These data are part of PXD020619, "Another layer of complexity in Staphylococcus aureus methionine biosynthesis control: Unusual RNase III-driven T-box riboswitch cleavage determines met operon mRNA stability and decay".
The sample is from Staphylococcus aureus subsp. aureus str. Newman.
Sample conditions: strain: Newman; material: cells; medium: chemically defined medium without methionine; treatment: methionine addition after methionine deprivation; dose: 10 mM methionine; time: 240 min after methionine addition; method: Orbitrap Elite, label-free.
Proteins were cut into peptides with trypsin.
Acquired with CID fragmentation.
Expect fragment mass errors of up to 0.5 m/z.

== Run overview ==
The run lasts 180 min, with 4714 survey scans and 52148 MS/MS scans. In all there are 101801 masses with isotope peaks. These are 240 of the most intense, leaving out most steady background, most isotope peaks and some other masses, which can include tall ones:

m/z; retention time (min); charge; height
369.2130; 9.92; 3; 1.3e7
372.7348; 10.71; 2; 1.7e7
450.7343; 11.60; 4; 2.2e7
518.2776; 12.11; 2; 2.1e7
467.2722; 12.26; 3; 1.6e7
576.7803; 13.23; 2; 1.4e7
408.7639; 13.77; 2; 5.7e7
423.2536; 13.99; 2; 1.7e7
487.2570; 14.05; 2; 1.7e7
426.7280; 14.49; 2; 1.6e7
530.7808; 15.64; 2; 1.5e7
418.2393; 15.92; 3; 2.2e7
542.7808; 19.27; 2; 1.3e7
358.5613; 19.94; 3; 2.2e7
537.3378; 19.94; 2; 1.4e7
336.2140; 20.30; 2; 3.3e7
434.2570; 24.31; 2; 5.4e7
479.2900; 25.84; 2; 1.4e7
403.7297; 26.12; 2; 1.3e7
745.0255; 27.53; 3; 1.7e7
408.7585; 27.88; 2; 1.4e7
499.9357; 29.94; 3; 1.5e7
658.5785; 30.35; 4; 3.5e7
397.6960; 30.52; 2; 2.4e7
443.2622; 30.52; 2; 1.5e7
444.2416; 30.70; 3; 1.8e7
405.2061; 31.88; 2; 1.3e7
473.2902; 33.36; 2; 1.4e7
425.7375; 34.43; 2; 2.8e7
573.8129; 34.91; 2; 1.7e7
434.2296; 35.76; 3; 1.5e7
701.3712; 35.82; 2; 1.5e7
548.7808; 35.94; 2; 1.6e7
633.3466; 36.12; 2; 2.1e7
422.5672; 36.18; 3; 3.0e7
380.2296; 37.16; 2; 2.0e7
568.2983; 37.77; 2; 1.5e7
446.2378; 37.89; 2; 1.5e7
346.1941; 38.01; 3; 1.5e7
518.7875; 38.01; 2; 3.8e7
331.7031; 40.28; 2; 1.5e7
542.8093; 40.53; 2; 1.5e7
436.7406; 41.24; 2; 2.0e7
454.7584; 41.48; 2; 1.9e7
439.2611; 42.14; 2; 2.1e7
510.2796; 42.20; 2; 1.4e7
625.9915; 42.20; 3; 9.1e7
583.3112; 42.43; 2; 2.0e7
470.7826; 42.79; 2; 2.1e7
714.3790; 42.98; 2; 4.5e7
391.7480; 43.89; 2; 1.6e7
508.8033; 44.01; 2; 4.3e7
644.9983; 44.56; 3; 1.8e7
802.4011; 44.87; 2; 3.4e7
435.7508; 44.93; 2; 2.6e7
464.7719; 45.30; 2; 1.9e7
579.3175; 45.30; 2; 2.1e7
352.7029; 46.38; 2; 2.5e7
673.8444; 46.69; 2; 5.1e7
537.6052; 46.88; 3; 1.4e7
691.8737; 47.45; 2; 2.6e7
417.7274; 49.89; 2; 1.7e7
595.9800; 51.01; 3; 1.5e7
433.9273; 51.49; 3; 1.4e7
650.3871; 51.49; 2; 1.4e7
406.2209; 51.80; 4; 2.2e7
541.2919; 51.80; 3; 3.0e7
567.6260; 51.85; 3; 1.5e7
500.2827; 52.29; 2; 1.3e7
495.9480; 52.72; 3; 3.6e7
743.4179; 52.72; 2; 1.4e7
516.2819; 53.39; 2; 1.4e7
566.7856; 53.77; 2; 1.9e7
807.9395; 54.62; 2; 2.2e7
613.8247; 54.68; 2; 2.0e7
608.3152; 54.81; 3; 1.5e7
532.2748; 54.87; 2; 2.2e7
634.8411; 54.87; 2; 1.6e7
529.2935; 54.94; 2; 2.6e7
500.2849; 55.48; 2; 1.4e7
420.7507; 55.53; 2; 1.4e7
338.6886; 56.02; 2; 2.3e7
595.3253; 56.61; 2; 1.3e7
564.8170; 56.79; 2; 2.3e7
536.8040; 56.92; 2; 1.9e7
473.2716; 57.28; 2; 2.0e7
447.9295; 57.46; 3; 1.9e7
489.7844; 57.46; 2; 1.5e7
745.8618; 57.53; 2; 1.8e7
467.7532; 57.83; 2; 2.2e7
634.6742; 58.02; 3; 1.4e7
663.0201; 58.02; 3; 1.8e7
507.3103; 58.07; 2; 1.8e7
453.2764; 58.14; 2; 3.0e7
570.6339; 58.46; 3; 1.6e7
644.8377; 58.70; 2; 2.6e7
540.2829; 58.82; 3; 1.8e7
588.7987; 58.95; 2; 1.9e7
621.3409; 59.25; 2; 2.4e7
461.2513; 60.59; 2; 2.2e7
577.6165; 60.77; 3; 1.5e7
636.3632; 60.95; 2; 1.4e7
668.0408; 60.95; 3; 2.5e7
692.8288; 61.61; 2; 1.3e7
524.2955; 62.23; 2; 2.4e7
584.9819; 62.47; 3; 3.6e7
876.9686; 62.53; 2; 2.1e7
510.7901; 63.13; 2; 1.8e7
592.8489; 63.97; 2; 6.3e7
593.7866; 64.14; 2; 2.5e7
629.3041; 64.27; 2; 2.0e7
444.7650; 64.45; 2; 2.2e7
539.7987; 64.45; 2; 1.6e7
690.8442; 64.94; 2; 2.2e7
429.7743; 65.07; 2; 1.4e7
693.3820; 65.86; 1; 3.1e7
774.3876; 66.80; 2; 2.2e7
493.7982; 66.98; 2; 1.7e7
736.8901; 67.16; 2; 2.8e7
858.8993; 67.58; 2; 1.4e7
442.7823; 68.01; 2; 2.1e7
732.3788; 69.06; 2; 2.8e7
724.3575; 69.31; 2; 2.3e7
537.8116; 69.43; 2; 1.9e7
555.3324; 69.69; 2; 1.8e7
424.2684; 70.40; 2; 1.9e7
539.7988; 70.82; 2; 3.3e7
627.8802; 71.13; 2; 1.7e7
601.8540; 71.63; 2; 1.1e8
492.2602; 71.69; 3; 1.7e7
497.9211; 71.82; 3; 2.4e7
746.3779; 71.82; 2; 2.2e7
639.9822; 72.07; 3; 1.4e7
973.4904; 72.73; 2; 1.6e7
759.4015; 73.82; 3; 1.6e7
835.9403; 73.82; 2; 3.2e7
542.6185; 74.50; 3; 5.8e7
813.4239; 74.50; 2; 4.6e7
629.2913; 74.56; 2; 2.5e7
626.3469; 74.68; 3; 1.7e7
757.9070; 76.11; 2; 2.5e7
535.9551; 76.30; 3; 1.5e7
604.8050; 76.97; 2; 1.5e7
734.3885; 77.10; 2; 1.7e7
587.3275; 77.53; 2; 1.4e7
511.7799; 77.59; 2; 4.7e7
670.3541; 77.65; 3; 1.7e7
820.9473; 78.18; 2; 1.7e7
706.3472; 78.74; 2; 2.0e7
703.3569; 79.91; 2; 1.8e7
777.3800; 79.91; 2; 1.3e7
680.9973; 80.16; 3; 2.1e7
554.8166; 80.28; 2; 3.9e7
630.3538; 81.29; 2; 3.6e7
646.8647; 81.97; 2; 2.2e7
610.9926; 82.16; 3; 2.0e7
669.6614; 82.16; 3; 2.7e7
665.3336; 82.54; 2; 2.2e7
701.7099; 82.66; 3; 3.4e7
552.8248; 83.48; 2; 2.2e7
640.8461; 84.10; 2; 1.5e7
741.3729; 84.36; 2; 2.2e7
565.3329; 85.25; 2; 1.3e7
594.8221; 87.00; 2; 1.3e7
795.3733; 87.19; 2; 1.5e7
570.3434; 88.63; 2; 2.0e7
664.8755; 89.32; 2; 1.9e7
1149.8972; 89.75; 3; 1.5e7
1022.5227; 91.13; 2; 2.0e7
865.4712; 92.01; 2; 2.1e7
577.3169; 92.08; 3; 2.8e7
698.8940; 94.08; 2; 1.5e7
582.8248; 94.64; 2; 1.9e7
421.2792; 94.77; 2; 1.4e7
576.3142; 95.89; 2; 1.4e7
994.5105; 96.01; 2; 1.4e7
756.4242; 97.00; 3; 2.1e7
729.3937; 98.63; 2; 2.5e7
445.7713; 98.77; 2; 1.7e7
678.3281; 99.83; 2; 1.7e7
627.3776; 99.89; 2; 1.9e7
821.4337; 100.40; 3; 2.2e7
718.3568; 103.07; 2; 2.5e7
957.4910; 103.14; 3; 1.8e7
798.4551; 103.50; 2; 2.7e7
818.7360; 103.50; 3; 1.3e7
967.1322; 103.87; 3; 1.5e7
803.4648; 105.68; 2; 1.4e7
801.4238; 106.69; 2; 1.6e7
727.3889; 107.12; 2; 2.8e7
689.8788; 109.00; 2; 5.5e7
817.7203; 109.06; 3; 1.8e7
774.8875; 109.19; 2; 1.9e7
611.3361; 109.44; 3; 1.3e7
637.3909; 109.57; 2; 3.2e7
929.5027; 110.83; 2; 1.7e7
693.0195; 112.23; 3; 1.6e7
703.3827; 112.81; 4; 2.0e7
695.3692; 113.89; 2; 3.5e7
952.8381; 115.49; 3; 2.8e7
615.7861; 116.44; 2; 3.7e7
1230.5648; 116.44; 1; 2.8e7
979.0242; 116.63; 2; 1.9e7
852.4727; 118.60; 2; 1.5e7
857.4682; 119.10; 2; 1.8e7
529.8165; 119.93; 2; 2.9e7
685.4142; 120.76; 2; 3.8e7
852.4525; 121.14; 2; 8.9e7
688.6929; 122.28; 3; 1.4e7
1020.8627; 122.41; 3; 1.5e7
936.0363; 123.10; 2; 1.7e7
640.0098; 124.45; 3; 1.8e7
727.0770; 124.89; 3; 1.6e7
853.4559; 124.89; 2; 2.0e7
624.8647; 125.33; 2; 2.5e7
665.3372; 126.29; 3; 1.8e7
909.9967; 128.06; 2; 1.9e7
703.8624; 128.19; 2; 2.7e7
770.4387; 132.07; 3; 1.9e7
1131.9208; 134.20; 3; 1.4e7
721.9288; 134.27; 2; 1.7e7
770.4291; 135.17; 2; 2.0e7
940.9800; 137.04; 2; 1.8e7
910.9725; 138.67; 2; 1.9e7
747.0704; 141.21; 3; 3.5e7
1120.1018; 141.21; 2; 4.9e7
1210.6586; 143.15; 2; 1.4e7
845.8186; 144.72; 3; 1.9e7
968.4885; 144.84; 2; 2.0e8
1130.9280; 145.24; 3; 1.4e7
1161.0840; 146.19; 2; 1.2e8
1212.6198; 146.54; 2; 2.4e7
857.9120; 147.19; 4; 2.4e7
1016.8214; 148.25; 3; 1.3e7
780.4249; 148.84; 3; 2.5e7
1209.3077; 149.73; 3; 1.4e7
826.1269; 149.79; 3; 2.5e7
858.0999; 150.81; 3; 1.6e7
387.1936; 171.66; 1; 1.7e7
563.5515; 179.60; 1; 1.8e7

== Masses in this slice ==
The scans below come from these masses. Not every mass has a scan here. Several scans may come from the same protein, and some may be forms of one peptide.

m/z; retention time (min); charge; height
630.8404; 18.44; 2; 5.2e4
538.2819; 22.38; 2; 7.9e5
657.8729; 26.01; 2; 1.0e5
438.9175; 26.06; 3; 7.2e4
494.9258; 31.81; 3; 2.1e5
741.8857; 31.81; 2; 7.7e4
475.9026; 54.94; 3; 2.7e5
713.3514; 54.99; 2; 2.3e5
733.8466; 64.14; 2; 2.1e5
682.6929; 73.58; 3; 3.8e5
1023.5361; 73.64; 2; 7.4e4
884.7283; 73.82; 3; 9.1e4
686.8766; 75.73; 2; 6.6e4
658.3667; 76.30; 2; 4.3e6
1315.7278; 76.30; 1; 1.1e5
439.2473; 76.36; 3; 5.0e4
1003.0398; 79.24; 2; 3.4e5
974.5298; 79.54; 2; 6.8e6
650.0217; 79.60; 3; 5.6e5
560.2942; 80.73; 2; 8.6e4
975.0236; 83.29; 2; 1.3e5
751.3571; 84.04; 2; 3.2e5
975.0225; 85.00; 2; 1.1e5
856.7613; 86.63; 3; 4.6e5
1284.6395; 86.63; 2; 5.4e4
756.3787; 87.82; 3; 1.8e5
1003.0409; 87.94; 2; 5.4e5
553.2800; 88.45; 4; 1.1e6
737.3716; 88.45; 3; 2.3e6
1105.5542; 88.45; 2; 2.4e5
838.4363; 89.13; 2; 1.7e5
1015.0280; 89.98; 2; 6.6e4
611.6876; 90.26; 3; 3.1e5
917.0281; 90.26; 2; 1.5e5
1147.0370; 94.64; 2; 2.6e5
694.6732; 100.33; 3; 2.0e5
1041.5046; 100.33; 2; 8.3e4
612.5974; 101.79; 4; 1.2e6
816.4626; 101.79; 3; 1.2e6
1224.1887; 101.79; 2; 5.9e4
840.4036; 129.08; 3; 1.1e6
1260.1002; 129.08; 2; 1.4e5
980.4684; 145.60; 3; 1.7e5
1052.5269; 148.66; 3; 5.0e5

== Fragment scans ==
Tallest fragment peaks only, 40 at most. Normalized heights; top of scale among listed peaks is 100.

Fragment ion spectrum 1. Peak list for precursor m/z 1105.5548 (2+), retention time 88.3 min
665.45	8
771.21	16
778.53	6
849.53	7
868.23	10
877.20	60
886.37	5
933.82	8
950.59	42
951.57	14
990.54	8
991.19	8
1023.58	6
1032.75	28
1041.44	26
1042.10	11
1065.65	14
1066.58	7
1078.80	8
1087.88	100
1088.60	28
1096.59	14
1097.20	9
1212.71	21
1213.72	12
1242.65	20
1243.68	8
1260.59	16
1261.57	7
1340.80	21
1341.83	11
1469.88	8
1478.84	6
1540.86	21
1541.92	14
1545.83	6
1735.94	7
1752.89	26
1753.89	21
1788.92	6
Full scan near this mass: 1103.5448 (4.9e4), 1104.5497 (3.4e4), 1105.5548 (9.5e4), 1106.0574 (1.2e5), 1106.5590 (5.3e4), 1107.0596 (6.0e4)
Peak labels:
665.45: y(5)
778.53: y(6)
849.53: y(7)
950.59: y(8)
1065.65: y(9)
1212.71: y(10)
1340.80: y(11)
1469.88: y(12)
1540.86: y(13)
771.21: y(13) 2+
1752.89: y(15)
877.20: y(15) 2+
933.82: y(16) 2+
990.54: y(18) 2+
1041.44: y(19) 2+
1260.59: b(12)
1545.83: b(15)
1788.92: b(17)
1735.94: y(15)-NH3
868.23: y(15)-H2O 2+
1242.65: b(12)-H2O
1023.58: b(19)-H2O 2+
1096.59: precursor-H2O 2+
951.57: y(8) isotope
1066.58: y(9) isotope
1213.72: y(10) isotope
1261.57: b(12) isotope
1341.83: y(11) isotope
1541.92: y(13) isotope
1753.89: y(15) isotope
Ranking:
* ETGGLPDAEKFDTAINEFKK - very strong
Protein: ATP synthase subunit alpha (atpA, A6QIU9)

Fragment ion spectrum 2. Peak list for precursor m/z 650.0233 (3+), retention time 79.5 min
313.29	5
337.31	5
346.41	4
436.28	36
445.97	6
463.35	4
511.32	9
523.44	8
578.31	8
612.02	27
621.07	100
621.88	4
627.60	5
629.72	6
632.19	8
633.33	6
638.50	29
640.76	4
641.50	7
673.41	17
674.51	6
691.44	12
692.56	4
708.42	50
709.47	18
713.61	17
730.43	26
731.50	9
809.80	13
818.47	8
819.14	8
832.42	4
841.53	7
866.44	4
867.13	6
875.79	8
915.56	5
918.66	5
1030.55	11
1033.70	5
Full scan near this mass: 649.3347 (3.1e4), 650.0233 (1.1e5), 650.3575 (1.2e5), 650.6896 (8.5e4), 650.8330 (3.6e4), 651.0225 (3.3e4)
Peak labels:
463.35: y(4)
673.41: y(6)
337.31: y(6) 2+
730.43: y(7)
915.56: y(9)
1030.55: y(10)
621.07: y(12) 2+
713.61: y(14) 2+
818.47: y(16) 2+
875.79: y(17) 2+
313.29: b(3)
523.44: b(5)
708.42: b(7)
918.66: b(9)
1033.70: b(10)
638.50: b(13) 2+
841.53: y(8)-NH3
612.02: y(12)-H2O 2+
866.44: y(17)-H2O 2+
691.44: b(7)-NH3
674.51: y(6) isotope
692.56: b(7)-NH3 isotope
709.47: b(7) isotope
731.50: y(7) isotope
Ranking:
* VVNPLGQPIDGQGPINTTK - very strong
Protein: ATP synthase subunit alpha (atpA, A6QIU9)

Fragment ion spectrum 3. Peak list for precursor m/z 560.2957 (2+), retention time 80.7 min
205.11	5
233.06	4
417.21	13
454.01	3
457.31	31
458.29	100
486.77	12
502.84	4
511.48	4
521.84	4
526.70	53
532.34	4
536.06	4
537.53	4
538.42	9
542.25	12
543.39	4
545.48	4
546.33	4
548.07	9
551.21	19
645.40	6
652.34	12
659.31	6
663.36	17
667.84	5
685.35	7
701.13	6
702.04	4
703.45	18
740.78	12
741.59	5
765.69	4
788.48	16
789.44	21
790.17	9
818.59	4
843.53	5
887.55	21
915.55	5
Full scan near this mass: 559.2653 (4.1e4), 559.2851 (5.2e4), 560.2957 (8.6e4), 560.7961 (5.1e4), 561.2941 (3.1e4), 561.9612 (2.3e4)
Peak labels:
457.31: y(4)
703.45: y(6)
818.59: y(7)
915.55: y(8)
458.29: y(8) 2+
486.77: y(9) 2+
205.11: b(2)
417.21: b(4)
663.36: b(6)
645.40: b(6)-H2O
551.21: precursor-H2O 2+
Ranking:
* FGPDFVPNVK - strong
Protein: Siderophore biosynthesis IucC family protein (sbnF, A0A0H3K632)

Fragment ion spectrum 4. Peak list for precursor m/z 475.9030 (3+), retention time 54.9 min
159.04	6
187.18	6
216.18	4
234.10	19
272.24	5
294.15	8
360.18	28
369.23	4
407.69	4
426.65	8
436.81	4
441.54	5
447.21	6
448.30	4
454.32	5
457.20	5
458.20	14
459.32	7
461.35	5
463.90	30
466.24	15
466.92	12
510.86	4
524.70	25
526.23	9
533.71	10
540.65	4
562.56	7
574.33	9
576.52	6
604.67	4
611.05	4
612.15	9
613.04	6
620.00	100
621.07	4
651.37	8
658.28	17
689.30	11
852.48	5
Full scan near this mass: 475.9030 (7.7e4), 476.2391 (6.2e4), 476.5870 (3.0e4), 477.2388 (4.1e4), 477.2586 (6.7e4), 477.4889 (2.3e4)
Peak labels:
360.18: y(3)
574.33: y(5)
369.23: y(6) 2+
526.23: b(5)
689.30: b(6)
852.48: b(7)
426.65: b(7) 2+
533.71: b(9) 2+
562.56: b(10) 2+
524.70: b(9)-H2O 2+
Ranking:
* HSGLMYYTIGQR - strong
Protein: tRNA-specific 2-thiouridylase MnmA (mnmA, A6QHG3)

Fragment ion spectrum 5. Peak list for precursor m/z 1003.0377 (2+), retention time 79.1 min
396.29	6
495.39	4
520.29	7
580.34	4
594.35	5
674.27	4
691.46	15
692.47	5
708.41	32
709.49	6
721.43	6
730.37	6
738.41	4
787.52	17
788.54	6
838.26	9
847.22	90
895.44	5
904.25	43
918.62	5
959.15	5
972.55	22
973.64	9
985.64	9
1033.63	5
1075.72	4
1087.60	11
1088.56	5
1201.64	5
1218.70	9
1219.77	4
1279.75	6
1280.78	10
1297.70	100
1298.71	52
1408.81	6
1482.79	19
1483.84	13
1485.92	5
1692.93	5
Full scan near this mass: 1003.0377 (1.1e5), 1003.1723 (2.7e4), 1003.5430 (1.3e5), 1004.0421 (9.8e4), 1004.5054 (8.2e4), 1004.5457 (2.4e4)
Peak labels: no ion series assigned
Ranking: no confident match

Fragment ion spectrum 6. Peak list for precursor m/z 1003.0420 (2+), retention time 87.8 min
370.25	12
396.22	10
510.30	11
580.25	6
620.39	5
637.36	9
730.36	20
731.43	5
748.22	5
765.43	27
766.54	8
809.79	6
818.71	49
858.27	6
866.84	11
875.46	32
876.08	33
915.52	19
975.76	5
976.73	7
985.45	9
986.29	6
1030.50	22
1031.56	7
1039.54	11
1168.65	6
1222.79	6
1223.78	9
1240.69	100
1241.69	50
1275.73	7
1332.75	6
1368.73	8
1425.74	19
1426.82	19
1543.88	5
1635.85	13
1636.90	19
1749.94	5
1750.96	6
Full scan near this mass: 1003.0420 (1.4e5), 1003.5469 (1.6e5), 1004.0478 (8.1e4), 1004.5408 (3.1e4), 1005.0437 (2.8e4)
Against scan 2, the neutral mass is about 57.02 Da heavier. Shared peaks include that scan's y(7), y(9), y(10), y(16) 2+ and y(17) 2+. Shifted by that mass: scan 2's b(3) to 370.25, b(5) to 580.25, b(7) to 765.43, b(9) to 975.76.
Peak labels:
730.36: y(7)
915.52: y(9)
1030.50: y(10)
1240.69: y(12)
1368.73: y(13)
1425.74: y(14)
1635.85: y(16)
818.71: y(16) 2+
1749.94: y(17)
875.46: y(17) 2+
370.25: b(3)
580.25: b(5)
637.36: b(6)
765.43: b(7)
975.76: b(9)
1275.73: b(12)
1332.75: b(13)
1222.79: y(12)-H2O
620.39: b(6)-NH3
731.43: y(7) isotope
766.54: b(7) isotope
1031.56: y(10) isotope
1241.69: y(12) isotope
1426.82: y(14) isotope
1750.96: y(17) isotope
Ranking:
* (+57.02)-VVNPLGQPIDGQGPINTTK - moderate
Protein: ATP synthase subunit alpha (atpA, A6QIU9), if the peptide is right

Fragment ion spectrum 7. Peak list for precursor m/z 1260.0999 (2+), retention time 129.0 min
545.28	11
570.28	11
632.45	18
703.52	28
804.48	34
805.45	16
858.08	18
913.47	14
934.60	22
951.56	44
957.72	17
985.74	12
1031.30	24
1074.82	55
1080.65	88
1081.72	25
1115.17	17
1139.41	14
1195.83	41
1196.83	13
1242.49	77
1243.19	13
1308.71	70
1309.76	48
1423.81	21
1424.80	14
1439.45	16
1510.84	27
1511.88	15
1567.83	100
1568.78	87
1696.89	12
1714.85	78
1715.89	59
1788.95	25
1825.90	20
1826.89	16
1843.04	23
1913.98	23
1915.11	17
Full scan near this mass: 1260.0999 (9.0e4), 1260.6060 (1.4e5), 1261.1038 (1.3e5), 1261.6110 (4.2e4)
Peak labels:
545.28: y(4)
632.45: y(5)
703.52: y(6)
804.48: y(7)
951.56: y(8)
1080.65: y(9)
1308.71: y(11)
1423.81: y(12)
1510.84: y(13)
1567.83: y(14)
1714.85: y(15)
858.08: y(15) 2+
1843.04: y(16)
1913.98: y(17)
957.72: y(17) 2+
1031.30: y(18) 2+
1074.82: y(19) 2+
1139.41: y(20) 2+
805.45: b(7)
1696.89: y(15)-H2O
1825.90: y(16)-NH3
934.60: y(8)-NH3 or b(8)-H2O
1195.83: y(21) 2+ or y(10)
1081.72: y(9) isotope
1309.76: y(11) isotope
1424.80: y(12) isotope
1511.88: y(13) isotope
1826.89: y(16)-NH3 isotope
1915.11: y(17) isotope
Ranking:
* ELESFAQFGSDLDEFTASKLER - very strong
Protein: ATP synthase subunit alpha (atpA, A6QIU9)

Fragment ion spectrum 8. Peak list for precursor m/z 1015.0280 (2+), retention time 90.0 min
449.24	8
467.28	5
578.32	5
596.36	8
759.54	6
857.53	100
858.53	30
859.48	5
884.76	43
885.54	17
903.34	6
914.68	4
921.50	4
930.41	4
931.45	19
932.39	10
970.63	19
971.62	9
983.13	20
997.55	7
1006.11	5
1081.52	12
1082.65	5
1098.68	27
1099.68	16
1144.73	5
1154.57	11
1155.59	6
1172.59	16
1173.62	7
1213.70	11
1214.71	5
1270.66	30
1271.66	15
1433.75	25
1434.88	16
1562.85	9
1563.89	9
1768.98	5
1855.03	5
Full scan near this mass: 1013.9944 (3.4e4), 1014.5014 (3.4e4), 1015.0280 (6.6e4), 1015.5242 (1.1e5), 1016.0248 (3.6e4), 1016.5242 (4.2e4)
Peak labels:
857.53: y(8)
970.63: y(9)
1098.68: y(10)
1213.70: y(11)
1270.66: y(12)
1433.75: y(13)
1562.85: y(14)
467.28: b(4)
596.36: b(5)
759.54: b(6)
931.45: b(8)
1172.59: b(10)
1855.03: b(17)
449.24: b(4)-H2O
578.32: b(5)-H2O
1154.57: b(10)-H2O
903.34: a(8)
1144.73: a(10)
1006.11: precursor-H2O 2+
858.53: y(8) isotope
932.39: b(8) isotope
971.62: y(9) isotope
1099.68: y(10) isotope
1173.62: b(10) isotope
1214.71: y(11) isotope
1271.66: y(12) isotope
1434.88: y(13) isotope
1563.89: y(14) isotope
Ranking:
* (-17.03)-QNKLEYGDQLPSNLSIAR - strong
Protein: Transcriptional regulator, GntR family protein (NWMN_1186, A0A0H3K8E7)

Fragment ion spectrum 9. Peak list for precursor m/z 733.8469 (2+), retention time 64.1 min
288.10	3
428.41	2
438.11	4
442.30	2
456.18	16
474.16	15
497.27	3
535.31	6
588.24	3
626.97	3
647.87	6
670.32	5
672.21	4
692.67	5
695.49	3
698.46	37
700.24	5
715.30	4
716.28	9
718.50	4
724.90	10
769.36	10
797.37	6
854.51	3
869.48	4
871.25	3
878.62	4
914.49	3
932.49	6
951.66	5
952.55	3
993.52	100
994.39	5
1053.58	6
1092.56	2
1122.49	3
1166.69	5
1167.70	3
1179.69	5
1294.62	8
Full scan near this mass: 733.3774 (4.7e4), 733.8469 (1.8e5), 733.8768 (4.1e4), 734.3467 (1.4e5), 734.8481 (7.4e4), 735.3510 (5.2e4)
Peak labels:
535.31: y(4)
698.46: y(5)
797.37: y(6)
993.52: y(8)
497.27: y(8) 2+
1122.49: y(9)
1179.69: y(10)
1294.62: y(11)
647.87: y(11) 2+
288.10: b(3)
474.16: b(5)
670.32: b(7)
769.36: b(8)
932.49: b(9)
1092.56: b(10)
456.18: b(5)-H2O
914.49: b(9)-H2O
724.90: precursor-H2O 2+
994.39: y(8) isotope
Ranking:
* TADGEPVVYC(+57.02)LDK - very strong
Protein: Transcriptional regulator, GntR family protein (NWMN_1186, A0A0H3K8E7)

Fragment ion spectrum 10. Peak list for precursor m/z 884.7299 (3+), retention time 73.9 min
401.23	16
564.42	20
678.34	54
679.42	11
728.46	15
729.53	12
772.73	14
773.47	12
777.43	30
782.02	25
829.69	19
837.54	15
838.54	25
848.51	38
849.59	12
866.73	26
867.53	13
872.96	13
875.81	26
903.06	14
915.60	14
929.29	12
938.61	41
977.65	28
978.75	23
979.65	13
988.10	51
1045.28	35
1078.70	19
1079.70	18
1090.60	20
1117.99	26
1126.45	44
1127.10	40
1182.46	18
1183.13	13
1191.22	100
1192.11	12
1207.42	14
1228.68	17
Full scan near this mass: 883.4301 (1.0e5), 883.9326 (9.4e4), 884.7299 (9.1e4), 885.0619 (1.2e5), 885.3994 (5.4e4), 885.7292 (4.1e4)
Peak labels:
401.23: y(3)
564.42: y(4)
678.34: y(5)
777.43: y(6)
848.51: y(7)
977.65: y(8)
1090.60: y(9)
915.60: y(15) 2+
782.02: b(13) 2+
838.54: b(14) 2+
903.06: b(15) 2+
938.61: b(16) 2+
988.10: b(17) 2+
1045.28: b(18) 2+
1126.45: b(19) 2+
1191.22: b(20) 2+
679.42: y(5) isotope
849.59: y(7) isotope
Ranking:
* EQSNHNIC(+57.02)YADTEIEAVNYEPR - strong
Protein: Transcriptional regulator, GntR family protein (NWMN_1186, A0A0H3K8E7)

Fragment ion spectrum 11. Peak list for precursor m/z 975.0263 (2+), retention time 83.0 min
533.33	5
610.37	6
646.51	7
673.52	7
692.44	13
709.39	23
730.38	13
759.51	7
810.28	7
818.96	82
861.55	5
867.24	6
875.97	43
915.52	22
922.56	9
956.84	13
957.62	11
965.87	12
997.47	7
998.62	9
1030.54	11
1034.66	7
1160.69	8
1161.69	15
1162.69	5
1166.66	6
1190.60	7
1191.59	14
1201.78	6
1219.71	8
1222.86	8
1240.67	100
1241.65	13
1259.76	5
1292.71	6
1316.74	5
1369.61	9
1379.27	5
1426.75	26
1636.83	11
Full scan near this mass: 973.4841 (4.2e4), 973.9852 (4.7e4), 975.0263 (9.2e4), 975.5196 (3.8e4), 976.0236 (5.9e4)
Relative to scan 2, the neutral mass is about 0.99 Da heavier. Recurring here: scan 2's y(6), y(7), y(9), y(10), y(16) 2+ and y(17) 2+.
Peak labels:
673.52: y(6)
730.38: y(7)
915.52: y(9)
1030.54: y(10)
1240.67: y(12)
1369.61: y(13)
1426.75: y(14)
1636.83: y(16)
818.96: y(16) 2+
875.97: y(17) 2+
709.39: b(7)
1034.66: b(10)
1219.71: b(12)
692.44: b(7)-NH3
1201.78: b(12)-H2O
1259.76: b(13)-NH3
1191.59: a(12)
965.87: precursor-H2O 2+
1241.65: y(12) isotope
Ranking:
* VVNPLGQ(+0.98)PIDGQGPINTTK - very strong
Protein: ATP synthase subunit alpha (atpA, A6QIU9)

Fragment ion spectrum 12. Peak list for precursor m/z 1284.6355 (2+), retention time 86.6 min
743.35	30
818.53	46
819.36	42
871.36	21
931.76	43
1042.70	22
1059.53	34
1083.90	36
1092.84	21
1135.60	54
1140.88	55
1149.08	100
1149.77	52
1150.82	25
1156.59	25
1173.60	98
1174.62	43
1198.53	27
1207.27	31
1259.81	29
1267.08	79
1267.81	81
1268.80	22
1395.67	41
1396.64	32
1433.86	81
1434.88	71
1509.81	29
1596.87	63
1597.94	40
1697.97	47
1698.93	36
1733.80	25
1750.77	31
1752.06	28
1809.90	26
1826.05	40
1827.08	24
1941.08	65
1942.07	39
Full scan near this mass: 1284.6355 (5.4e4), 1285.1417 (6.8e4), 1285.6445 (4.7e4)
Peak labels:
818.53: y(7)
931.76: y(8)
1059.53: y(9)
1173.60: y(10)
1433.86: y(12)
1596.87: y(13)
1697.97: y(14)
1826.05: y(15)
1941.08: y(16)
1149.08: y(19) 2+
743.35: b(7)
871.36: b(8)
1135.60: b(10)
1395.67: b(12)
1509.81: b(13)
1750.77: b(15)
1042.70: y(9)-NH3
1156.59: y(10)-NH3
1733.80: b(15)-NH3
1809.90: a(16)
1174.62: y(10) isotope
1396.64: b(12) isotope
1434.88: y(12) isotope
1597.94: y(13) isotope
1698.93: y(14) isotope
1827.08: y(15) isotope
1942.07: y(16) isotope
Ranking:
* GVDNNKDQTYFLNQLSQQQLSK - strong
Protein: tRNA-specific 2-thiouridylase MnmA (mnmA, A6QHG3)

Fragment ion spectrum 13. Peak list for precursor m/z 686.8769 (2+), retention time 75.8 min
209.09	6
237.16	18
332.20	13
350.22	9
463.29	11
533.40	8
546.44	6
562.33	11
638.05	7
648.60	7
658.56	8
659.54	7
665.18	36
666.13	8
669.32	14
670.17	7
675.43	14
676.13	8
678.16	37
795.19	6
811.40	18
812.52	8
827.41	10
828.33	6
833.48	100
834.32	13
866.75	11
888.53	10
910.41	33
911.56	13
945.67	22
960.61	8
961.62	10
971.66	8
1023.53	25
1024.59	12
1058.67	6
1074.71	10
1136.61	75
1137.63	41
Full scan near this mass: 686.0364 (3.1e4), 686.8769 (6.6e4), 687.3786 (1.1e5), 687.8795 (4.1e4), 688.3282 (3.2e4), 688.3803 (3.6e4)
Peak labels:
533.40: y(4)
811.40: y(6)
910.41: y(7)
1023.53: y(8)
1136.61: y(9)
237.16: b(2)
350.22: b(3)
463.29: b(4)
562.33: b(5)
332.20: b(3)-H2O
209.09: a(2)
678.16: precursor-H2O 2+
911.56: y(7) isotope
1024.59: y(8) isotope
1137.63: y(9) isotope
Ranking:
* HVLIVYDD(+57.02)LTK - weak
* HVLIVYDDLTK(+57.02) - very weak
* HVLIVYD(+57.02)DLTK - very weak
Protein: ATP synthase subunit alpha (atpA, A6QIU9), if the peptide is right

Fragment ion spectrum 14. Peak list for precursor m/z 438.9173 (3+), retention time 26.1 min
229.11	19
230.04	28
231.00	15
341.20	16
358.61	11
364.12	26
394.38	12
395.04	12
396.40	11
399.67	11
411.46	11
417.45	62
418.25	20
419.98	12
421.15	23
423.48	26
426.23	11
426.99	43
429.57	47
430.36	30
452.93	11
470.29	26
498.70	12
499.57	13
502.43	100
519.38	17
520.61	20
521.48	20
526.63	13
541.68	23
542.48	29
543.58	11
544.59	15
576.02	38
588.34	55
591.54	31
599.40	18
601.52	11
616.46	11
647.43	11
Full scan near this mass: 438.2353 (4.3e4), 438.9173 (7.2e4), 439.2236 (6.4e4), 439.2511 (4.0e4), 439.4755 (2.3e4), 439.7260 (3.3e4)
Peak labels:
418.25: y(4)
588.34: y(6)
358.61: y(7) 2+
423.48: y(8) 2+
341.20: b(3)
470.29: b(4)
599.40: b(5)
364.12: b(6) 2+
498.70: b(9) 2+
576.02: b(11)-H2O 2+
Ranking:
* RIAEEQGLVTAK - very strong
Protein: tRNA-specific 2-thiouridylase MnmA (mnmA, A6QHG3)

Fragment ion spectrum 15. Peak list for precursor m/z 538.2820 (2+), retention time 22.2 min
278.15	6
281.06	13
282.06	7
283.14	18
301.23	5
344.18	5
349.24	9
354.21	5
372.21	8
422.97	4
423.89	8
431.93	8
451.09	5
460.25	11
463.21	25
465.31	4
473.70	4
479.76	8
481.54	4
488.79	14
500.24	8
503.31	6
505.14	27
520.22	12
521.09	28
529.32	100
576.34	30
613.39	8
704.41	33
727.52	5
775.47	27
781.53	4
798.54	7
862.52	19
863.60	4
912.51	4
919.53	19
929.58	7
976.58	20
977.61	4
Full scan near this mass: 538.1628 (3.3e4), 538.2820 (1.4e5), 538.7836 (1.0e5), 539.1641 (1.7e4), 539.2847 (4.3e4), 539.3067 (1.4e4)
Peak labels:
278.15: y(2)
349.24: y(3)
463.21: y(4)
576.34: y(5)
704.41: y(6)
775.47: y(7)
862.52: y(8)
431.93: y(8) 2+
919.53: y(9)
460.25: y(9) 2+
976.58: y(10)
488.79: y(10) 2+
301.23: b(4)
372.21: b(5)
500.24: b(6)
613.39: b(7)
727.52: b(8)
798.54: b(9)
929.58: b(10)
479.76: y(10)-H2O 2+
283.14: b(4)-H2O
354.21: b(5)-H2O
781.53: b(9)-NH3
912.51: b(10)-NH3
529.32: precursor-H2O 2+
863.60: y(8) isotope
977.61: y(10) isotope
Ranking:
* VGGSAQINAMK - very strong
Protein: ATP synthase subunit alpha (atpA, A6QIU9)

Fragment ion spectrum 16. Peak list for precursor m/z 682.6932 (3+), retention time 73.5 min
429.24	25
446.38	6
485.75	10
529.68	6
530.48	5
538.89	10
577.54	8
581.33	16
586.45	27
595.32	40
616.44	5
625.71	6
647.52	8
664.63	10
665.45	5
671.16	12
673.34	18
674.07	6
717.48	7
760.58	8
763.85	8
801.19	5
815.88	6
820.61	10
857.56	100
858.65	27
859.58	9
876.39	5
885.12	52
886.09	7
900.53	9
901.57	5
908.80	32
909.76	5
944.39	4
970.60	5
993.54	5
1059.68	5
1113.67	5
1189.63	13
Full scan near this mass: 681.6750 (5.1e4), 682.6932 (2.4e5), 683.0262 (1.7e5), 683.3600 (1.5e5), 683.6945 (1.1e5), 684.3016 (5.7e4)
Compared with scan 8, this peptide measures about 17.02 Da heavier. The peaks in common include scan 8's y(8) and y(9). Moved by the same mass: scan 8's b(10) to 1189.63.
Peak labels:
446.38: y(4)
673.34: y(6)
760.58: y(7)
857.56: y(8)
970.60: y(9)
485.75: y(9) 2+
717.48: y(13) 2+
538.89: b(9) 2+
1189.63: b(10)
595.32: b(10) 2+
801.19: b(14) 2+
586.45: b(10)-H2O 2+
429.24: y(4)-NH3 or y(8) 2+
858.65: y(8) isotope
Ranking:
* QNKLEYGDQLPSNLSIAR - strong
Protein: Transcriptional regulator, GntR family protein (NWMN_1186, A0A0H3K8E7)

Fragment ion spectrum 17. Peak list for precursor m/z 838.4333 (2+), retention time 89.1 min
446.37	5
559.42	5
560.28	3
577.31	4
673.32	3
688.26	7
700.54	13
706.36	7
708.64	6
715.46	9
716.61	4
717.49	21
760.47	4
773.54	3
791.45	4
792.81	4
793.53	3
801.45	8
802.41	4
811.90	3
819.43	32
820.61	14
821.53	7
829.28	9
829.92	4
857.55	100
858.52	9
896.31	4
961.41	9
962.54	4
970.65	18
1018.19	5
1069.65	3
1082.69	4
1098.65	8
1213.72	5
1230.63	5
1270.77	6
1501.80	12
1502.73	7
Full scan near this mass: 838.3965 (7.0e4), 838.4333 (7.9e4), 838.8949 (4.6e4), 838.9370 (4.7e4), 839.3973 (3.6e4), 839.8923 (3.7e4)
Relative to scan 16, this peptide measures about 370.21 Da lighter. Recurring here: that scan's y(4), y(6), y(7), y(8), y(9) and y(13) 2+. Moved by the same mass: scan 16's b(10) to 819.43 (b(7) here).
Peak labels:
446.37: y(4)
559.42: y(5)
673.32: y(6)
760.47: y(7)
857.55: y(8)
970.65: y(9)
1098.65: y(10)
1270.77: y(12)
717.49: y(13) 2+
706.36: b(6)
819.43: b(7)
1230.63: b(11)
1501.80: b(14)
688.26: b(6)-H2O
801.45: b(7)-H2O
791.45: a(7)
829.28: precursor-H2O 2+
820.61: b(7) isotope
858.52: y(8) isotope
1502.73: b(14) isotope
Ranking:
* LEYGDQLPSNLSIAR - very strong
Protein: Transcriptional regulator, GntR family protein (NWMN_1186, A0A0H3K8E7)

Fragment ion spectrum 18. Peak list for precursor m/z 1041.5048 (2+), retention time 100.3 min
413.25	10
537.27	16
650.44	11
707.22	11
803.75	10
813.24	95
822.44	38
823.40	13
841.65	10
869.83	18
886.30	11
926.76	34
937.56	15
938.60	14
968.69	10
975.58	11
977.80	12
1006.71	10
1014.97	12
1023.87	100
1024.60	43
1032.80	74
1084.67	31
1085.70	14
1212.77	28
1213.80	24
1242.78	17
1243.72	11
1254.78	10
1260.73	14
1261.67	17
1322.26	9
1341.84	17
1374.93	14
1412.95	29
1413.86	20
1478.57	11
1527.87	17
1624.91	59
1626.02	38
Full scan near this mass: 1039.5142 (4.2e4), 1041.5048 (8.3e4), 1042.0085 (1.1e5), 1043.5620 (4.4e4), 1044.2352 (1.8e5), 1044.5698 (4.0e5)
Relative to scan 1, the neutral mass is about 128.10 Da lighter. Recurring here: scan 1's b(12). Moved by the same mass: scan 1's y(6) to 650.44 (y(5) here), y(8) to 822.44 (y(7) here), y(9) to 937.56 (y(8) here), y(10) to 1084.67 (y(9) here), y(11) to 1212.77 (y(10) here).
Peak labels:
650.44: y(5)
822.44: y(7)
937.56: y(8)
1084.67: y(9)
1212.77: y(10)
1341.84: y(11)
1412.95: y(12)
707.22: y(12) 2+
1527.87: y(13)
1624.91: y(14)
813.24: y(14) 2+
869.83: y(15) 2+
926.76: y(17) 2+
1260.73: b(12)
1242.78: b(12)-H2O
537.27: y(4) or b(6)-H2O
1032.80: precursor-H2O 2+
823.40: y(7) isotope
1085.70: y(9) isotope
1213.80: y(10) isotope
1413.86: y(12) isotope
1626.02: y(14) isotope
Ranking:
* ETGGLPDAEKFDTAINEFK - very strong
Protein: ATP synthase subunit alpha (atpA, A6QIU9)

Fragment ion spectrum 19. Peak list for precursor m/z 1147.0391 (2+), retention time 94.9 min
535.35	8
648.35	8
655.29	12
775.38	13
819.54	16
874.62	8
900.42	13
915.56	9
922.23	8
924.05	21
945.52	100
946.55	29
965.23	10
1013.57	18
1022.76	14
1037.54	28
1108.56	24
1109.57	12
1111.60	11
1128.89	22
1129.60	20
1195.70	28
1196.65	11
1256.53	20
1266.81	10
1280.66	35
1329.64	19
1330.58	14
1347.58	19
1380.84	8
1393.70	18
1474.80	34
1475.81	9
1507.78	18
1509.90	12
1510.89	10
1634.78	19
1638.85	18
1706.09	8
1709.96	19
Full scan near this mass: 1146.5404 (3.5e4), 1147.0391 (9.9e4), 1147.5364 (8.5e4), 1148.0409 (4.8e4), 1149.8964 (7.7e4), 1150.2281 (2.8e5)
Peak labels:
775.38: y(7)
1037.54: y(9)
1280.66: y(12)
1393.70: y(13)
1507.78: y(14)
1638.85: y(15)
1709.96: y(16)
924.05: y(17) 2+
1111.60: y(20) 2+
655.29: b(6)
900.42: b(8)
1013.57: b(9)
1256.53: b(12)
874.62: y(8) or b(17) 2+
Ranking:
* AFLDHAMNLGADYVATGHYAR - strong
Protein: tRNA-specific 2-thiouridylase MnmA (mnmA, A6QHG3)

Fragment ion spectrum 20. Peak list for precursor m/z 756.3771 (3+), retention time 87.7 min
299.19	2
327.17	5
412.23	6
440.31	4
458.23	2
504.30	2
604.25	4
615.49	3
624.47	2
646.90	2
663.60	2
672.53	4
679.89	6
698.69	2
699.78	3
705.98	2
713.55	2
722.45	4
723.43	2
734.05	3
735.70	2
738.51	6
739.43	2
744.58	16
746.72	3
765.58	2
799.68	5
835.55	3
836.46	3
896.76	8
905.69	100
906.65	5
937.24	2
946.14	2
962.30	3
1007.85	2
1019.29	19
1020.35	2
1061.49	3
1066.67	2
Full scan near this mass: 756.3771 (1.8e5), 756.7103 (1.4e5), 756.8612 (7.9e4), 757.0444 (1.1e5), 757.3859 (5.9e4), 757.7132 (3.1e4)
Peak labels:
722.45: y(5)
835.55: y(6)
799.68: y(13) 2+
905.69: y(15) 2+
962.30: y(16) 2+
1019.29: y(18) 2+
458.23: b(5)
896.76: y(15)-H2O 2+
327.17: b(4)-H2O
440.31: b(5)-H2O
Ranking:
* ETGGLPDAEKFDTAINEFK(+57.02)K - weak
* ETGGLPDAEKFDTAINE(+57.02)FKK - very weak
Protein: ATP synthase subunit alpha (atpA, A6QIU9), if the peptide is right

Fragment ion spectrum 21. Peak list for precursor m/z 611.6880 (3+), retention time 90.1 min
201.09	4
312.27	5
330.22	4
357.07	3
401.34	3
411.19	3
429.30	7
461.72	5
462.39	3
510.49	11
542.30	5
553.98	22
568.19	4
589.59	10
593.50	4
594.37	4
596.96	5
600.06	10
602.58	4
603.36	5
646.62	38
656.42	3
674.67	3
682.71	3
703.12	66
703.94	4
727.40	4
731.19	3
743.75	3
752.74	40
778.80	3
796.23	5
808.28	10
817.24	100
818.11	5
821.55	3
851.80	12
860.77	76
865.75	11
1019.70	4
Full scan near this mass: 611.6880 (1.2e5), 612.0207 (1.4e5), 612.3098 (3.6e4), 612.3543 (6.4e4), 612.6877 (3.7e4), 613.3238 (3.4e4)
Peak labels:
461.72: y(8) 2+
1019.70: y(9)
510.49: y(9) 2+
553.98: y(10) 2+
646.62: y(12) 2+
703.12: y(13) 2+
752.74: y(14) 2+
817.24: y(15) 2+
860.77: y(16) 2+
201.09: b(2)
330.22: b(3)
429.30: b(4)
542.30: b(5)
727.40: b(7)
731.19: b(14) 2+
312.27: b(3)-H2O
411.19: b(4)-H2O
589.59: y(11) 2+ or b(11) 2+
808.28: y(15)-H2O 2+ or y(15)-NH3 2+
851.80: y(16)-H2O 2+ or y(16)-NH3 2+
Ranking:
* ISEVLNASPHEGLILLK - very strong
Protein: Transcriptional regulator, GntR family protein (NWMN_1186, A0A0H3K8E7)

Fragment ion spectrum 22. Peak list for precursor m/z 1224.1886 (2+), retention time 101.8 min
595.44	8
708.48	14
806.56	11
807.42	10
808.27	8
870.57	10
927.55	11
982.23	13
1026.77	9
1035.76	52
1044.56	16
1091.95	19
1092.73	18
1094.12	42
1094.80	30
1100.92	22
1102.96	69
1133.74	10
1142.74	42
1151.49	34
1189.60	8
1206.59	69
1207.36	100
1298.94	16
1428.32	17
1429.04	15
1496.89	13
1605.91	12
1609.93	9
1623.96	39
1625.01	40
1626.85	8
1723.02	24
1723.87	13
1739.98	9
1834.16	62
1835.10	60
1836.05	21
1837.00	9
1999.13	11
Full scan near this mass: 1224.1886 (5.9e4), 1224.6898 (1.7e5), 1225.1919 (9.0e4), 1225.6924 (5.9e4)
Peak labels:
595.44: y(5)
708.48: y(6)
1298.94: y(11)
1623.96: y(14)
1834.16: y(16)
1102.96: y(19) 2+
1626.85: b(14)
1739.98: b(15)
870.57: b(15) 2+
1100.92: b(19) 2+
1605.91: y(14)-H2O
806.56: b(7)-H2O
1496.89: b(13)-NH3
1609.93: b(14)-NH3
1723.02: b(15)-NH3
1999.13: b(17)-NH3
1151.49: b(20) 2+ or y(20)-H2O 2+
1625.01: y(14) isotope
1723.87: b(15)-NH3 isotope
1835.10: y(16) isotope
Ranking:
* QDQNKPLPVEHQVLIIYALTK - very strong
Protein: ATP synthase subunit alpha (atpA, A6QIU9)

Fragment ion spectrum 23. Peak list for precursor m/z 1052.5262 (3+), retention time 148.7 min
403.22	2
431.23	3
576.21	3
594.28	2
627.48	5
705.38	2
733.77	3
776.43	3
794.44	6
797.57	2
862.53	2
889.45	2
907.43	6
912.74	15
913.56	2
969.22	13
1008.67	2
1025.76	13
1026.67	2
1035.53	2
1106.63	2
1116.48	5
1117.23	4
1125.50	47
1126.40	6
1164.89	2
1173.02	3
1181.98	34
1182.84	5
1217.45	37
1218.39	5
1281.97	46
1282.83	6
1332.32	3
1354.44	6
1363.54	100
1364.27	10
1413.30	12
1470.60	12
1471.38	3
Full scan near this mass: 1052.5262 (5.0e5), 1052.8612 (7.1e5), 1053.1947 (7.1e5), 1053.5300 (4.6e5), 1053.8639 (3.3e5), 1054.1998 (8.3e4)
Peak labels:
1125.50: y(10)
627.48: y(11) 2+
797.57: y(14) 2+
912.74: y(16) 2+
969.22: y(17) 2+
1025.76: y(18) 2+
1181.98: y(21) 2+
1217.45: y(22) 2+
1281.97: y(23) 2+
1363.54: y(24) 2+
1470.60: y(26) 2+
431.23: b(4)
594.28: b(5)
794.44: b(7)
907.43: b(8)
1035.53: b(9)
1106.63: b(10)
576.21: b(5)-H2O
705.38: b(6)-H2O
776.43: b(7)-H2O
889.45: b(8)-H2O
403.22: a(4)
1126.40: y(10) isotope
Ranking:
* TDDVYEAIQALITEQVIKDNFEEGTSVK - very strong
Protein: Transcriptional regulator, GntR family protein (NWMN_1186, A0A0H3K8E7)

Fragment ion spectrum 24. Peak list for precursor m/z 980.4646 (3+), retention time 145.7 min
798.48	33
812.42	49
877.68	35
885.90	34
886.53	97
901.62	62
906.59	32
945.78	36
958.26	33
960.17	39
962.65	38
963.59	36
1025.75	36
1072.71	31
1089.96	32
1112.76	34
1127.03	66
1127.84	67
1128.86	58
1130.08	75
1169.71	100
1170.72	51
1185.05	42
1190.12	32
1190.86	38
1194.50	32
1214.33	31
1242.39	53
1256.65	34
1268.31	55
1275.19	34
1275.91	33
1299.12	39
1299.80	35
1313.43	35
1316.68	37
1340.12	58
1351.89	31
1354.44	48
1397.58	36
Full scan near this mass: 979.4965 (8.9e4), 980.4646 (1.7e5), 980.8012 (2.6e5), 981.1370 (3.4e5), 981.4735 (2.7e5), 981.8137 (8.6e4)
Peak labels:
1025.75: y(9)
1112.76: y(10)
1169.71: y(11)
1316.68: y(12)
1299.80: y(23) 2+
1190.86: b(10)
958.26: b(17) 2+
1194.50: b(21) 2+
1397.58: b(25) 2+
1170.72: y(11) isotope
Ranking:
* LDLASYRELESFAQFGSDLDEFTASK - strong
Protein: ATP synthase subunit alpha (atpA, A6QIU9)

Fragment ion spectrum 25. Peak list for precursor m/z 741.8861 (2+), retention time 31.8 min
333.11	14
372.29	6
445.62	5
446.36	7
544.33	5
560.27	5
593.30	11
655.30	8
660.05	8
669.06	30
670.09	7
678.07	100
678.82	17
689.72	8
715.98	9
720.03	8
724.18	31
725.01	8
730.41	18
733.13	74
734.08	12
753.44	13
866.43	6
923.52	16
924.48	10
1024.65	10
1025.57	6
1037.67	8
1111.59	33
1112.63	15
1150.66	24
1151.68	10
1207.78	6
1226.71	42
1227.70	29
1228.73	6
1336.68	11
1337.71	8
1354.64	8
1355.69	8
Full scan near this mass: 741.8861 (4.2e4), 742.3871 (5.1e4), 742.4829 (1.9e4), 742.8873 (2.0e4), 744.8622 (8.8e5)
Peak labels:
333.11: y(3)
446.36: y(4)
593.30: y(5)
753.44: y(6)
866.43: y(7)
923.52: y(8)
1024.65: y(9)
1111.59: y(10)
1226.71: y(11)
1354.64: y(12)
678.07: y(12) 2+
372.29: b(3)
560.27: b(5)
730.41: b(7)
1037.67: b(9)
1150.66: b(10)
1207.78: b(11)
1336.68: b(12)
660.05: b(12)-H2O 2+
669.06: b(12) 2+ or y(12)-H2O 2+
733.13: precursor-H2O 2+
924.48: y(8) isotope
1025.57: y(9) isotope
1112.63: y(10) isotope
1151.68: b(10) isotope
1227.70: y(11) isotope
1355.69: y(12) isotope
Ranking:
* KKDSTGIC(+57.02)FIGEK - very strong
Protein: tRNA-specific 2-thiouridylase MnmA (mnmA, A6QHG3)

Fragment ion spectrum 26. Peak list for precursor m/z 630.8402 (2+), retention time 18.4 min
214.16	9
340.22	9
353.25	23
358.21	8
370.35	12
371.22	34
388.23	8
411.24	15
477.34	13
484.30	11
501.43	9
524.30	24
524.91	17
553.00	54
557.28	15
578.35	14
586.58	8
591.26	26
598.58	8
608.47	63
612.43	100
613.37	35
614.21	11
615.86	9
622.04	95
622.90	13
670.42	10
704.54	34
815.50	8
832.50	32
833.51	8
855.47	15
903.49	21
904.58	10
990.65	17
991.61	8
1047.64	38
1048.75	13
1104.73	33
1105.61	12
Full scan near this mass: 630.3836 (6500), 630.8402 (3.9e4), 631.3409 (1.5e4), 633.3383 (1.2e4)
Against scan 15, the neutral mass is about 185.12 Da heavier. Shifted by that mass, divided by the ion's charge: scan 15's b(5) to 557.28 (b(6) here), y(8) to 1047.64 (y(10) here), y(8) 2+ to 524.30 (y(10) 2+ here), y(9) to 1104.73 (y(11) here), y(9) 2+ to 553.00 (y(11) 2+ here).
Peak labels:
477.34: y(4)
591.26: y(5)
704.54: y(6)
832.50: y(7)
903.49: y(8)
990.65: y(9)
1047.64: y(10)
524.30: y(10) 2+
1104.73: y(11)
553.00: y(11) 2+
214.16: b(2)
358.21: b(4)
557.28: b(6)
670.42: b(7)
855.47: b(9)
388.23: y(3)-H2O
815.50: y(7)-NH3
340.22: b(4)-H2O
411.24: b(5)-H2O
622.04: precursor-H2O 2+
833.51: y(7) isotope
904.58: y(8) isotope
991.61: y(9) isotope
1048.75: y(10) isotope
1105.61: y(11) isotope
Ranking:
* (+57.02)-VGGSAQINAMKK - strong
Protein: ATP synthase subunit alpha (atpA, A6QIU9)

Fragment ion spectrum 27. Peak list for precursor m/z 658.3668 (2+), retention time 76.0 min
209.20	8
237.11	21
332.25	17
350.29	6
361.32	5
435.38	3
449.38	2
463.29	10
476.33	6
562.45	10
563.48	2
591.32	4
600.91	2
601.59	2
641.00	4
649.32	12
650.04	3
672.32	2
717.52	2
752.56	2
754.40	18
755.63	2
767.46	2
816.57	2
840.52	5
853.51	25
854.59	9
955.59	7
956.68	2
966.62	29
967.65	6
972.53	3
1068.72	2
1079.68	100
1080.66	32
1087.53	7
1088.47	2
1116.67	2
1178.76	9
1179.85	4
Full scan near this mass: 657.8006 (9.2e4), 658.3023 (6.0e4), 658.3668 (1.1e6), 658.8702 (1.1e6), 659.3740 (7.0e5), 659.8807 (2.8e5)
Peak labels:
361.32: y(3)
476.33: y(4)
591.32: y(5)
754.40: y(6)
853.51: y(7)
966.62: y(8)
1079.68: y(9)
1178.76: y(10)
237.11: b(2)
350.29: b(3)
463.29: b(4)
562.45: b(5)
840.52: b(7)
955.59: b(8)
1068.72: b(9)
332.25: b(3)-H2O
209.20: a(2)
435.38: a(4)
649.32: precursor-H2O 2+
563.48: b(5) isotope
854.59: y(7) isotope
956.68: b(8) isotope
967.65: y(8) isotope
1080.66: y(9) isotope
1179.85: y(10) isotope
Ranking:
* HVLIVYDDLTK - very strong
Protein: ATP synthase subunit alpha (atpA, A6QIU9)

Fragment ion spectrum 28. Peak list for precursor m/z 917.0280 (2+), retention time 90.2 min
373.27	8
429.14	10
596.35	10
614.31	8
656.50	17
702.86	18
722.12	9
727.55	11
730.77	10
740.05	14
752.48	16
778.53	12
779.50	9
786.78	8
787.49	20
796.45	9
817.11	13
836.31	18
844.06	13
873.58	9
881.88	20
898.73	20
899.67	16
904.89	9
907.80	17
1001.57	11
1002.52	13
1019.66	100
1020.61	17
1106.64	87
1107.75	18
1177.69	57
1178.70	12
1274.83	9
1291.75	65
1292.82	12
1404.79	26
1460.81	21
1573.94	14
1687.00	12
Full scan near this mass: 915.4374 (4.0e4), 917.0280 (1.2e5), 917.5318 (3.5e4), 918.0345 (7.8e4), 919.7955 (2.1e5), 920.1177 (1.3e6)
Same neutral mass as scan 21, at another charge and at about the same time. The peaks in common include scan 21's b(4), b(7), y(9), y(13) 2+, y(14) 2+ and y(15) 2+.
Peak labels:
373.27: y(3)
656.50: y(6)
1019.66: y(9)
1106.64: y(10)
1177.69: y(11)
1291.75: y(12)
1404.79: y(13)
702.86: y(13) 2+
752.48: y(14) 2+
817.11: y(15) 2+
429.14: b(4)
727.55: b(7)
1460.81: b(14)
1573.94: b(15)
787.49: b(15) 2+
1687.00: b(16)
844.06: b(16) 2+
1001.57: y(9)-H2O
1274.83: y(12)-NH3
796.45: b(8)-H2O
1020.61: y(9) isotope
1107.75: y(10) isotope
1178.70: y(11) isotope
1292.82: y(12) isotope
Ranking:
* ISEVLNASPHEGLILLK - very strong
Protein: Transcriptional regulator, GntR family protein (NWMN_1186, A0A0H3K8E7)

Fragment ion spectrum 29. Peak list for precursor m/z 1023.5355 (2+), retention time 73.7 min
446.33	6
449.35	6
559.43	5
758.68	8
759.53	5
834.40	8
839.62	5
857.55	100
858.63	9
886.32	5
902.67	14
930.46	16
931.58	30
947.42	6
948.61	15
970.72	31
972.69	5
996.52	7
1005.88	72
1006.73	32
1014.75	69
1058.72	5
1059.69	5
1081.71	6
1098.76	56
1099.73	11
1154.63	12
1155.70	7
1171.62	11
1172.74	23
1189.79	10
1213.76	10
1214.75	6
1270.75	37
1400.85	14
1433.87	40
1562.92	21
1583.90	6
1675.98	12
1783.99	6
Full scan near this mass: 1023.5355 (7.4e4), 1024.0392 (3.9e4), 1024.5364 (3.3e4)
The same neutral mass as scan 16, in a different charge state and at about the same time. Recurring here: scan 16's b(10), y(4), y(8) and y(9).
Peak labels:
446.33: y(4)
559.43: y(5)
857.55: y(8)
970.72: y(9)
1098.76: y(10)
1213.76: y(11)
1270.75: y(12)
1433.87: y(13)
1562.92: y(14)
1675.98: y(15)
902.67: y(16) 2+
948.61: b(8)
1189.79: b(10)
839.62: y(8)-H2O
1081.71: y(10)-NH3
758.68: b(6)-H2O
930.46: b(8)-H2O
931.58: b(8)-NH3
1058.72: b(9)-H2O
1059.69: b(9)-NH3
1171.62: b(10)-H2O
1172.74: b(10)-NH3
1583.90: b(14)-NH3
1783.99: b(16)-NH3
1014.75: precursor-H2O 2+
858.63: y(8) isotope
1099.73: y(10) isotope
1214.75: y(11) isotope
Ranking:
* QNKLEYGDQLPSNLSIAR - very strong
Protein: Transcriptional regulator, GntR family protein (NWMN_1186, A0A0H3K8E7)

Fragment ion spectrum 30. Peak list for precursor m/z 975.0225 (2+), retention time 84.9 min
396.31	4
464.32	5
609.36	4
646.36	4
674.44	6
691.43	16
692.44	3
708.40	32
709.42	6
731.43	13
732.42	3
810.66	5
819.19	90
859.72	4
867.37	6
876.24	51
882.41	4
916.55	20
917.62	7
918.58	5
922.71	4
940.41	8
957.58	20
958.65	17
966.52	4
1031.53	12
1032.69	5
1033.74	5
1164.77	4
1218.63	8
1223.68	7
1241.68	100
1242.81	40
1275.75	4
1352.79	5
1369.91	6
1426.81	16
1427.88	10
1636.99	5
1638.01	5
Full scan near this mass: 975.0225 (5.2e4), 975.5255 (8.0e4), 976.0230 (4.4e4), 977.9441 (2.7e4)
Same precursor as scan 11, but 2 min later. A modification may sit on another residue here, which would move the fragments between the two sites. Recurring here: scan 11's y(14), y(16), y(16) 2+ and y(17) 2+.
Peak labels:
464.32: y(4)
674.44: y(6)
731.43: y(7)
916.55: y(9)
1031.53: y(10)
1241.68: y(12)
1426.81: y(14)
1636.99: y(16)
819.19: y(16) 2+
876.24: y(17) 2+
708.40: b(7)
918.58: b(9)
1033.74: b(10)
1218.63: b(12)
1275.75: b(13)
1223.68: y(12)-H2O
1352.79: y(13)-NH3
691.43: b(7)-NH3
692.44: b(7)-NH3 isotope
709.42: b(7) isotope
732.42: y(7) isotope
917.62: y(9) isotope
1032.69: y(10) isotope
1242.81: y(12) isotope
1427.88: y(14) isotope
1638.01: y(16) isotope
Ranking:
* VVNPLGQPIDGQGPIN(+0.98)TTK - strong
Protein: ATP synthase subunit alpha (atpA, A6QIU9)

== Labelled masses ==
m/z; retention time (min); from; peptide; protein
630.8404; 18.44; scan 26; (+57.02)-VGGSAQINAMKK; atpA
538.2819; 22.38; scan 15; VGGSAQINAMK; atpA
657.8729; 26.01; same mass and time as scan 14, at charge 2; RIAEEQGLVTAK; mnmA
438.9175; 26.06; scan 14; RIAEEQGLVTAK; mnmA
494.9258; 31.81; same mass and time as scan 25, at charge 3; KKDSTGIC(+57.02)FIGEK; mnmA
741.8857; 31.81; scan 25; KKDSTGIC(+57.02)FIGEK; mnmA
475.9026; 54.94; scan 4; HSGLMYYTIGQR; mnmA
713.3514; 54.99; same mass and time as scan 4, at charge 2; HSGLMYYTIGQR; mnmA
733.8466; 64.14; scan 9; TADGEPVVYC(+57.02)LDK; Transcriptional regulator, GntR family protein (A0A0H3K8E7)
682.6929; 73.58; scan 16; QNKLEYGDQLPSNLSIAR; Transcriptional regulator, GntR family protein (A0A0H3K8E7)
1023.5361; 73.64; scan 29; QNKLEYGDQLPSNLSIAR; Transcriptional regulator, GntR family protein (A0A0H3K8E7)
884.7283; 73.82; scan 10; EQSNHNIC(+57.02)YADTEIEAVNYEPR; Transcriptional regulator, GntR family protein (A0A0H3K8E7)
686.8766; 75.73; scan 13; HVLIVYDD(+57.02)LTK (uncertain); atpA, if the peptide is right
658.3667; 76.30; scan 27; HVLIVYDDLTK; atpA
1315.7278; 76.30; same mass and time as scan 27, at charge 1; HVLIVYDDLTK; atpA
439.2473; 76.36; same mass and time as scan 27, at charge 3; HVLIVYDDLTK; atpA
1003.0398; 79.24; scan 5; unknown; -
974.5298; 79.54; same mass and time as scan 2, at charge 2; VVNPLGQPIDGQGPINTTK; atpA
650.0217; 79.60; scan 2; VVNPLGQPIDGQGPINTTK; atpA
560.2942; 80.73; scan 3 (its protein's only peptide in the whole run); FGPDFVPNVK; sbnF (rests on one peptide)
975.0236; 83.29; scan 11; VVNPLGQ(+0.98)PIDGQGPINTTK; atpA
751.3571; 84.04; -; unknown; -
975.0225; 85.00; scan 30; VVNPLGQPIDGQGPIN(+0.98)TTK; atpA
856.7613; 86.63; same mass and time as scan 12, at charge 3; GVDNNKDQTYFLNQLSQQQLSK; mnmA
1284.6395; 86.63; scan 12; GVDNNKDQTYFLNQLSQQQLSK; mnmA
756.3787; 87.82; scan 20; ETGGLPDAEKFDTAINEFK(+57.02)K (only a guess); atpA, if the peptide is right
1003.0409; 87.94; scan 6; (+57.02)-VVNPLGQPIDGQGPINTTK (uncertain); atpA, if the peptide is right
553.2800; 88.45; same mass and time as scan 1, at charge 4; ETGGLPDAEKFDTAINEFKK; atpA
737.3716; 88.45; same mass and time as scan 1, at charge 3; ETGGLPDAEKFDTAINEFKK; atpA
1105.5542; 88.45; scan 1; ETGGLPDAEKFDTAINEFKK; atpA
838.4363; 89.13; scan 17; LEYGDQLPSNLSIAR; Transcriptional regulator, GntR family protein (A0A0H3K8E7)
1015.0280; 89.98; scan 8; (-17.03)-QNKLEYGDQLPSNLSIAR; Transcriptional regulator, GntR family protein (A0A0H3K8E7)
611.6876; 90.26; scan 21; ISEVLNASPHEGLILLK; Transcriptional regulator, GntR family protein (A0A0H3K8E7)
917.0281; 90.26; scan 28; ISEVLNASPHEGLILLK; Transcriptional regulator, GntR family protein (A0A0H3K8E7)
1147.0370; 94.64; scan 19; AFLDHAMNLGADYVATGHYAR; mnmA
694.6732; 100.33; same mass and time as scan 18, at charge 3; ETGGLPDAEKFDTAINEFK; atpA
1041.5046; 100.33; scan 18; ETGGLPDAEKFDTAINEFK; atpA
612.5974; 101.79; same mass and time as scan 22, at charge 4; QDQNKPLPVEHQVLIIYALTK; atpA
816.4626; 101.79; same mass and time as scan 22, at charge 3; QDQNKPLPVEHQVLIIYALTK; atpA
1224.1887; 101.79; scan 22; QDQNKPLPVEHQVLIIYALTK; atpA
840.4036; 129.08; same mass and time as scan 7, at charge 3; ELESFAQFGSDLDEFTASKLER; atpA
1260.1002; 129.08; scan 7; ELESFAQFGSDLDEFTASKLER; atpA
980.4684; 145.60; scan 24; LDLASYRELESFAQFGSDLDEFTASK; atpA
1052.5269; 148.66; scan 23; TDDVYEAIQALITEQVIKDNFEEGTSVK; Transcriptional regulator, GntR family protein (A0A0H3K8E7)

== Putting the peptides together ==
- Scans 1, 2, 7, 11, 15, 18, 22, 24, 26, 27 and 30: 9 peptides of ATP synthase subunit alpha (atpA, A6QIU9). These scans cover residues 107-125, 255-265, 366-377, 384-412, 422-442 and 477-496 of its 502 residues. Scans 6, 13 and 20 may belong here too.
- Scans 4, 12, 14, 19 and 25: 5 peptides of tRNA-specific 2-thiouridylase MnmA (mnmA, A6QHG3). These scans cover residues 110-130, 144-165, 180-204 and 232-243 of its 372 residues.
- Scans 8, 9, 10, 16, 17, 21, 23, 28 and 29: 6 peptides of Transcriptional regulator, GntR family protein (NWMN_1186, A0A0H3K8E7). These scans cover residues 20-37, 43-70, 132-144 and 168-206 of its 237 residues.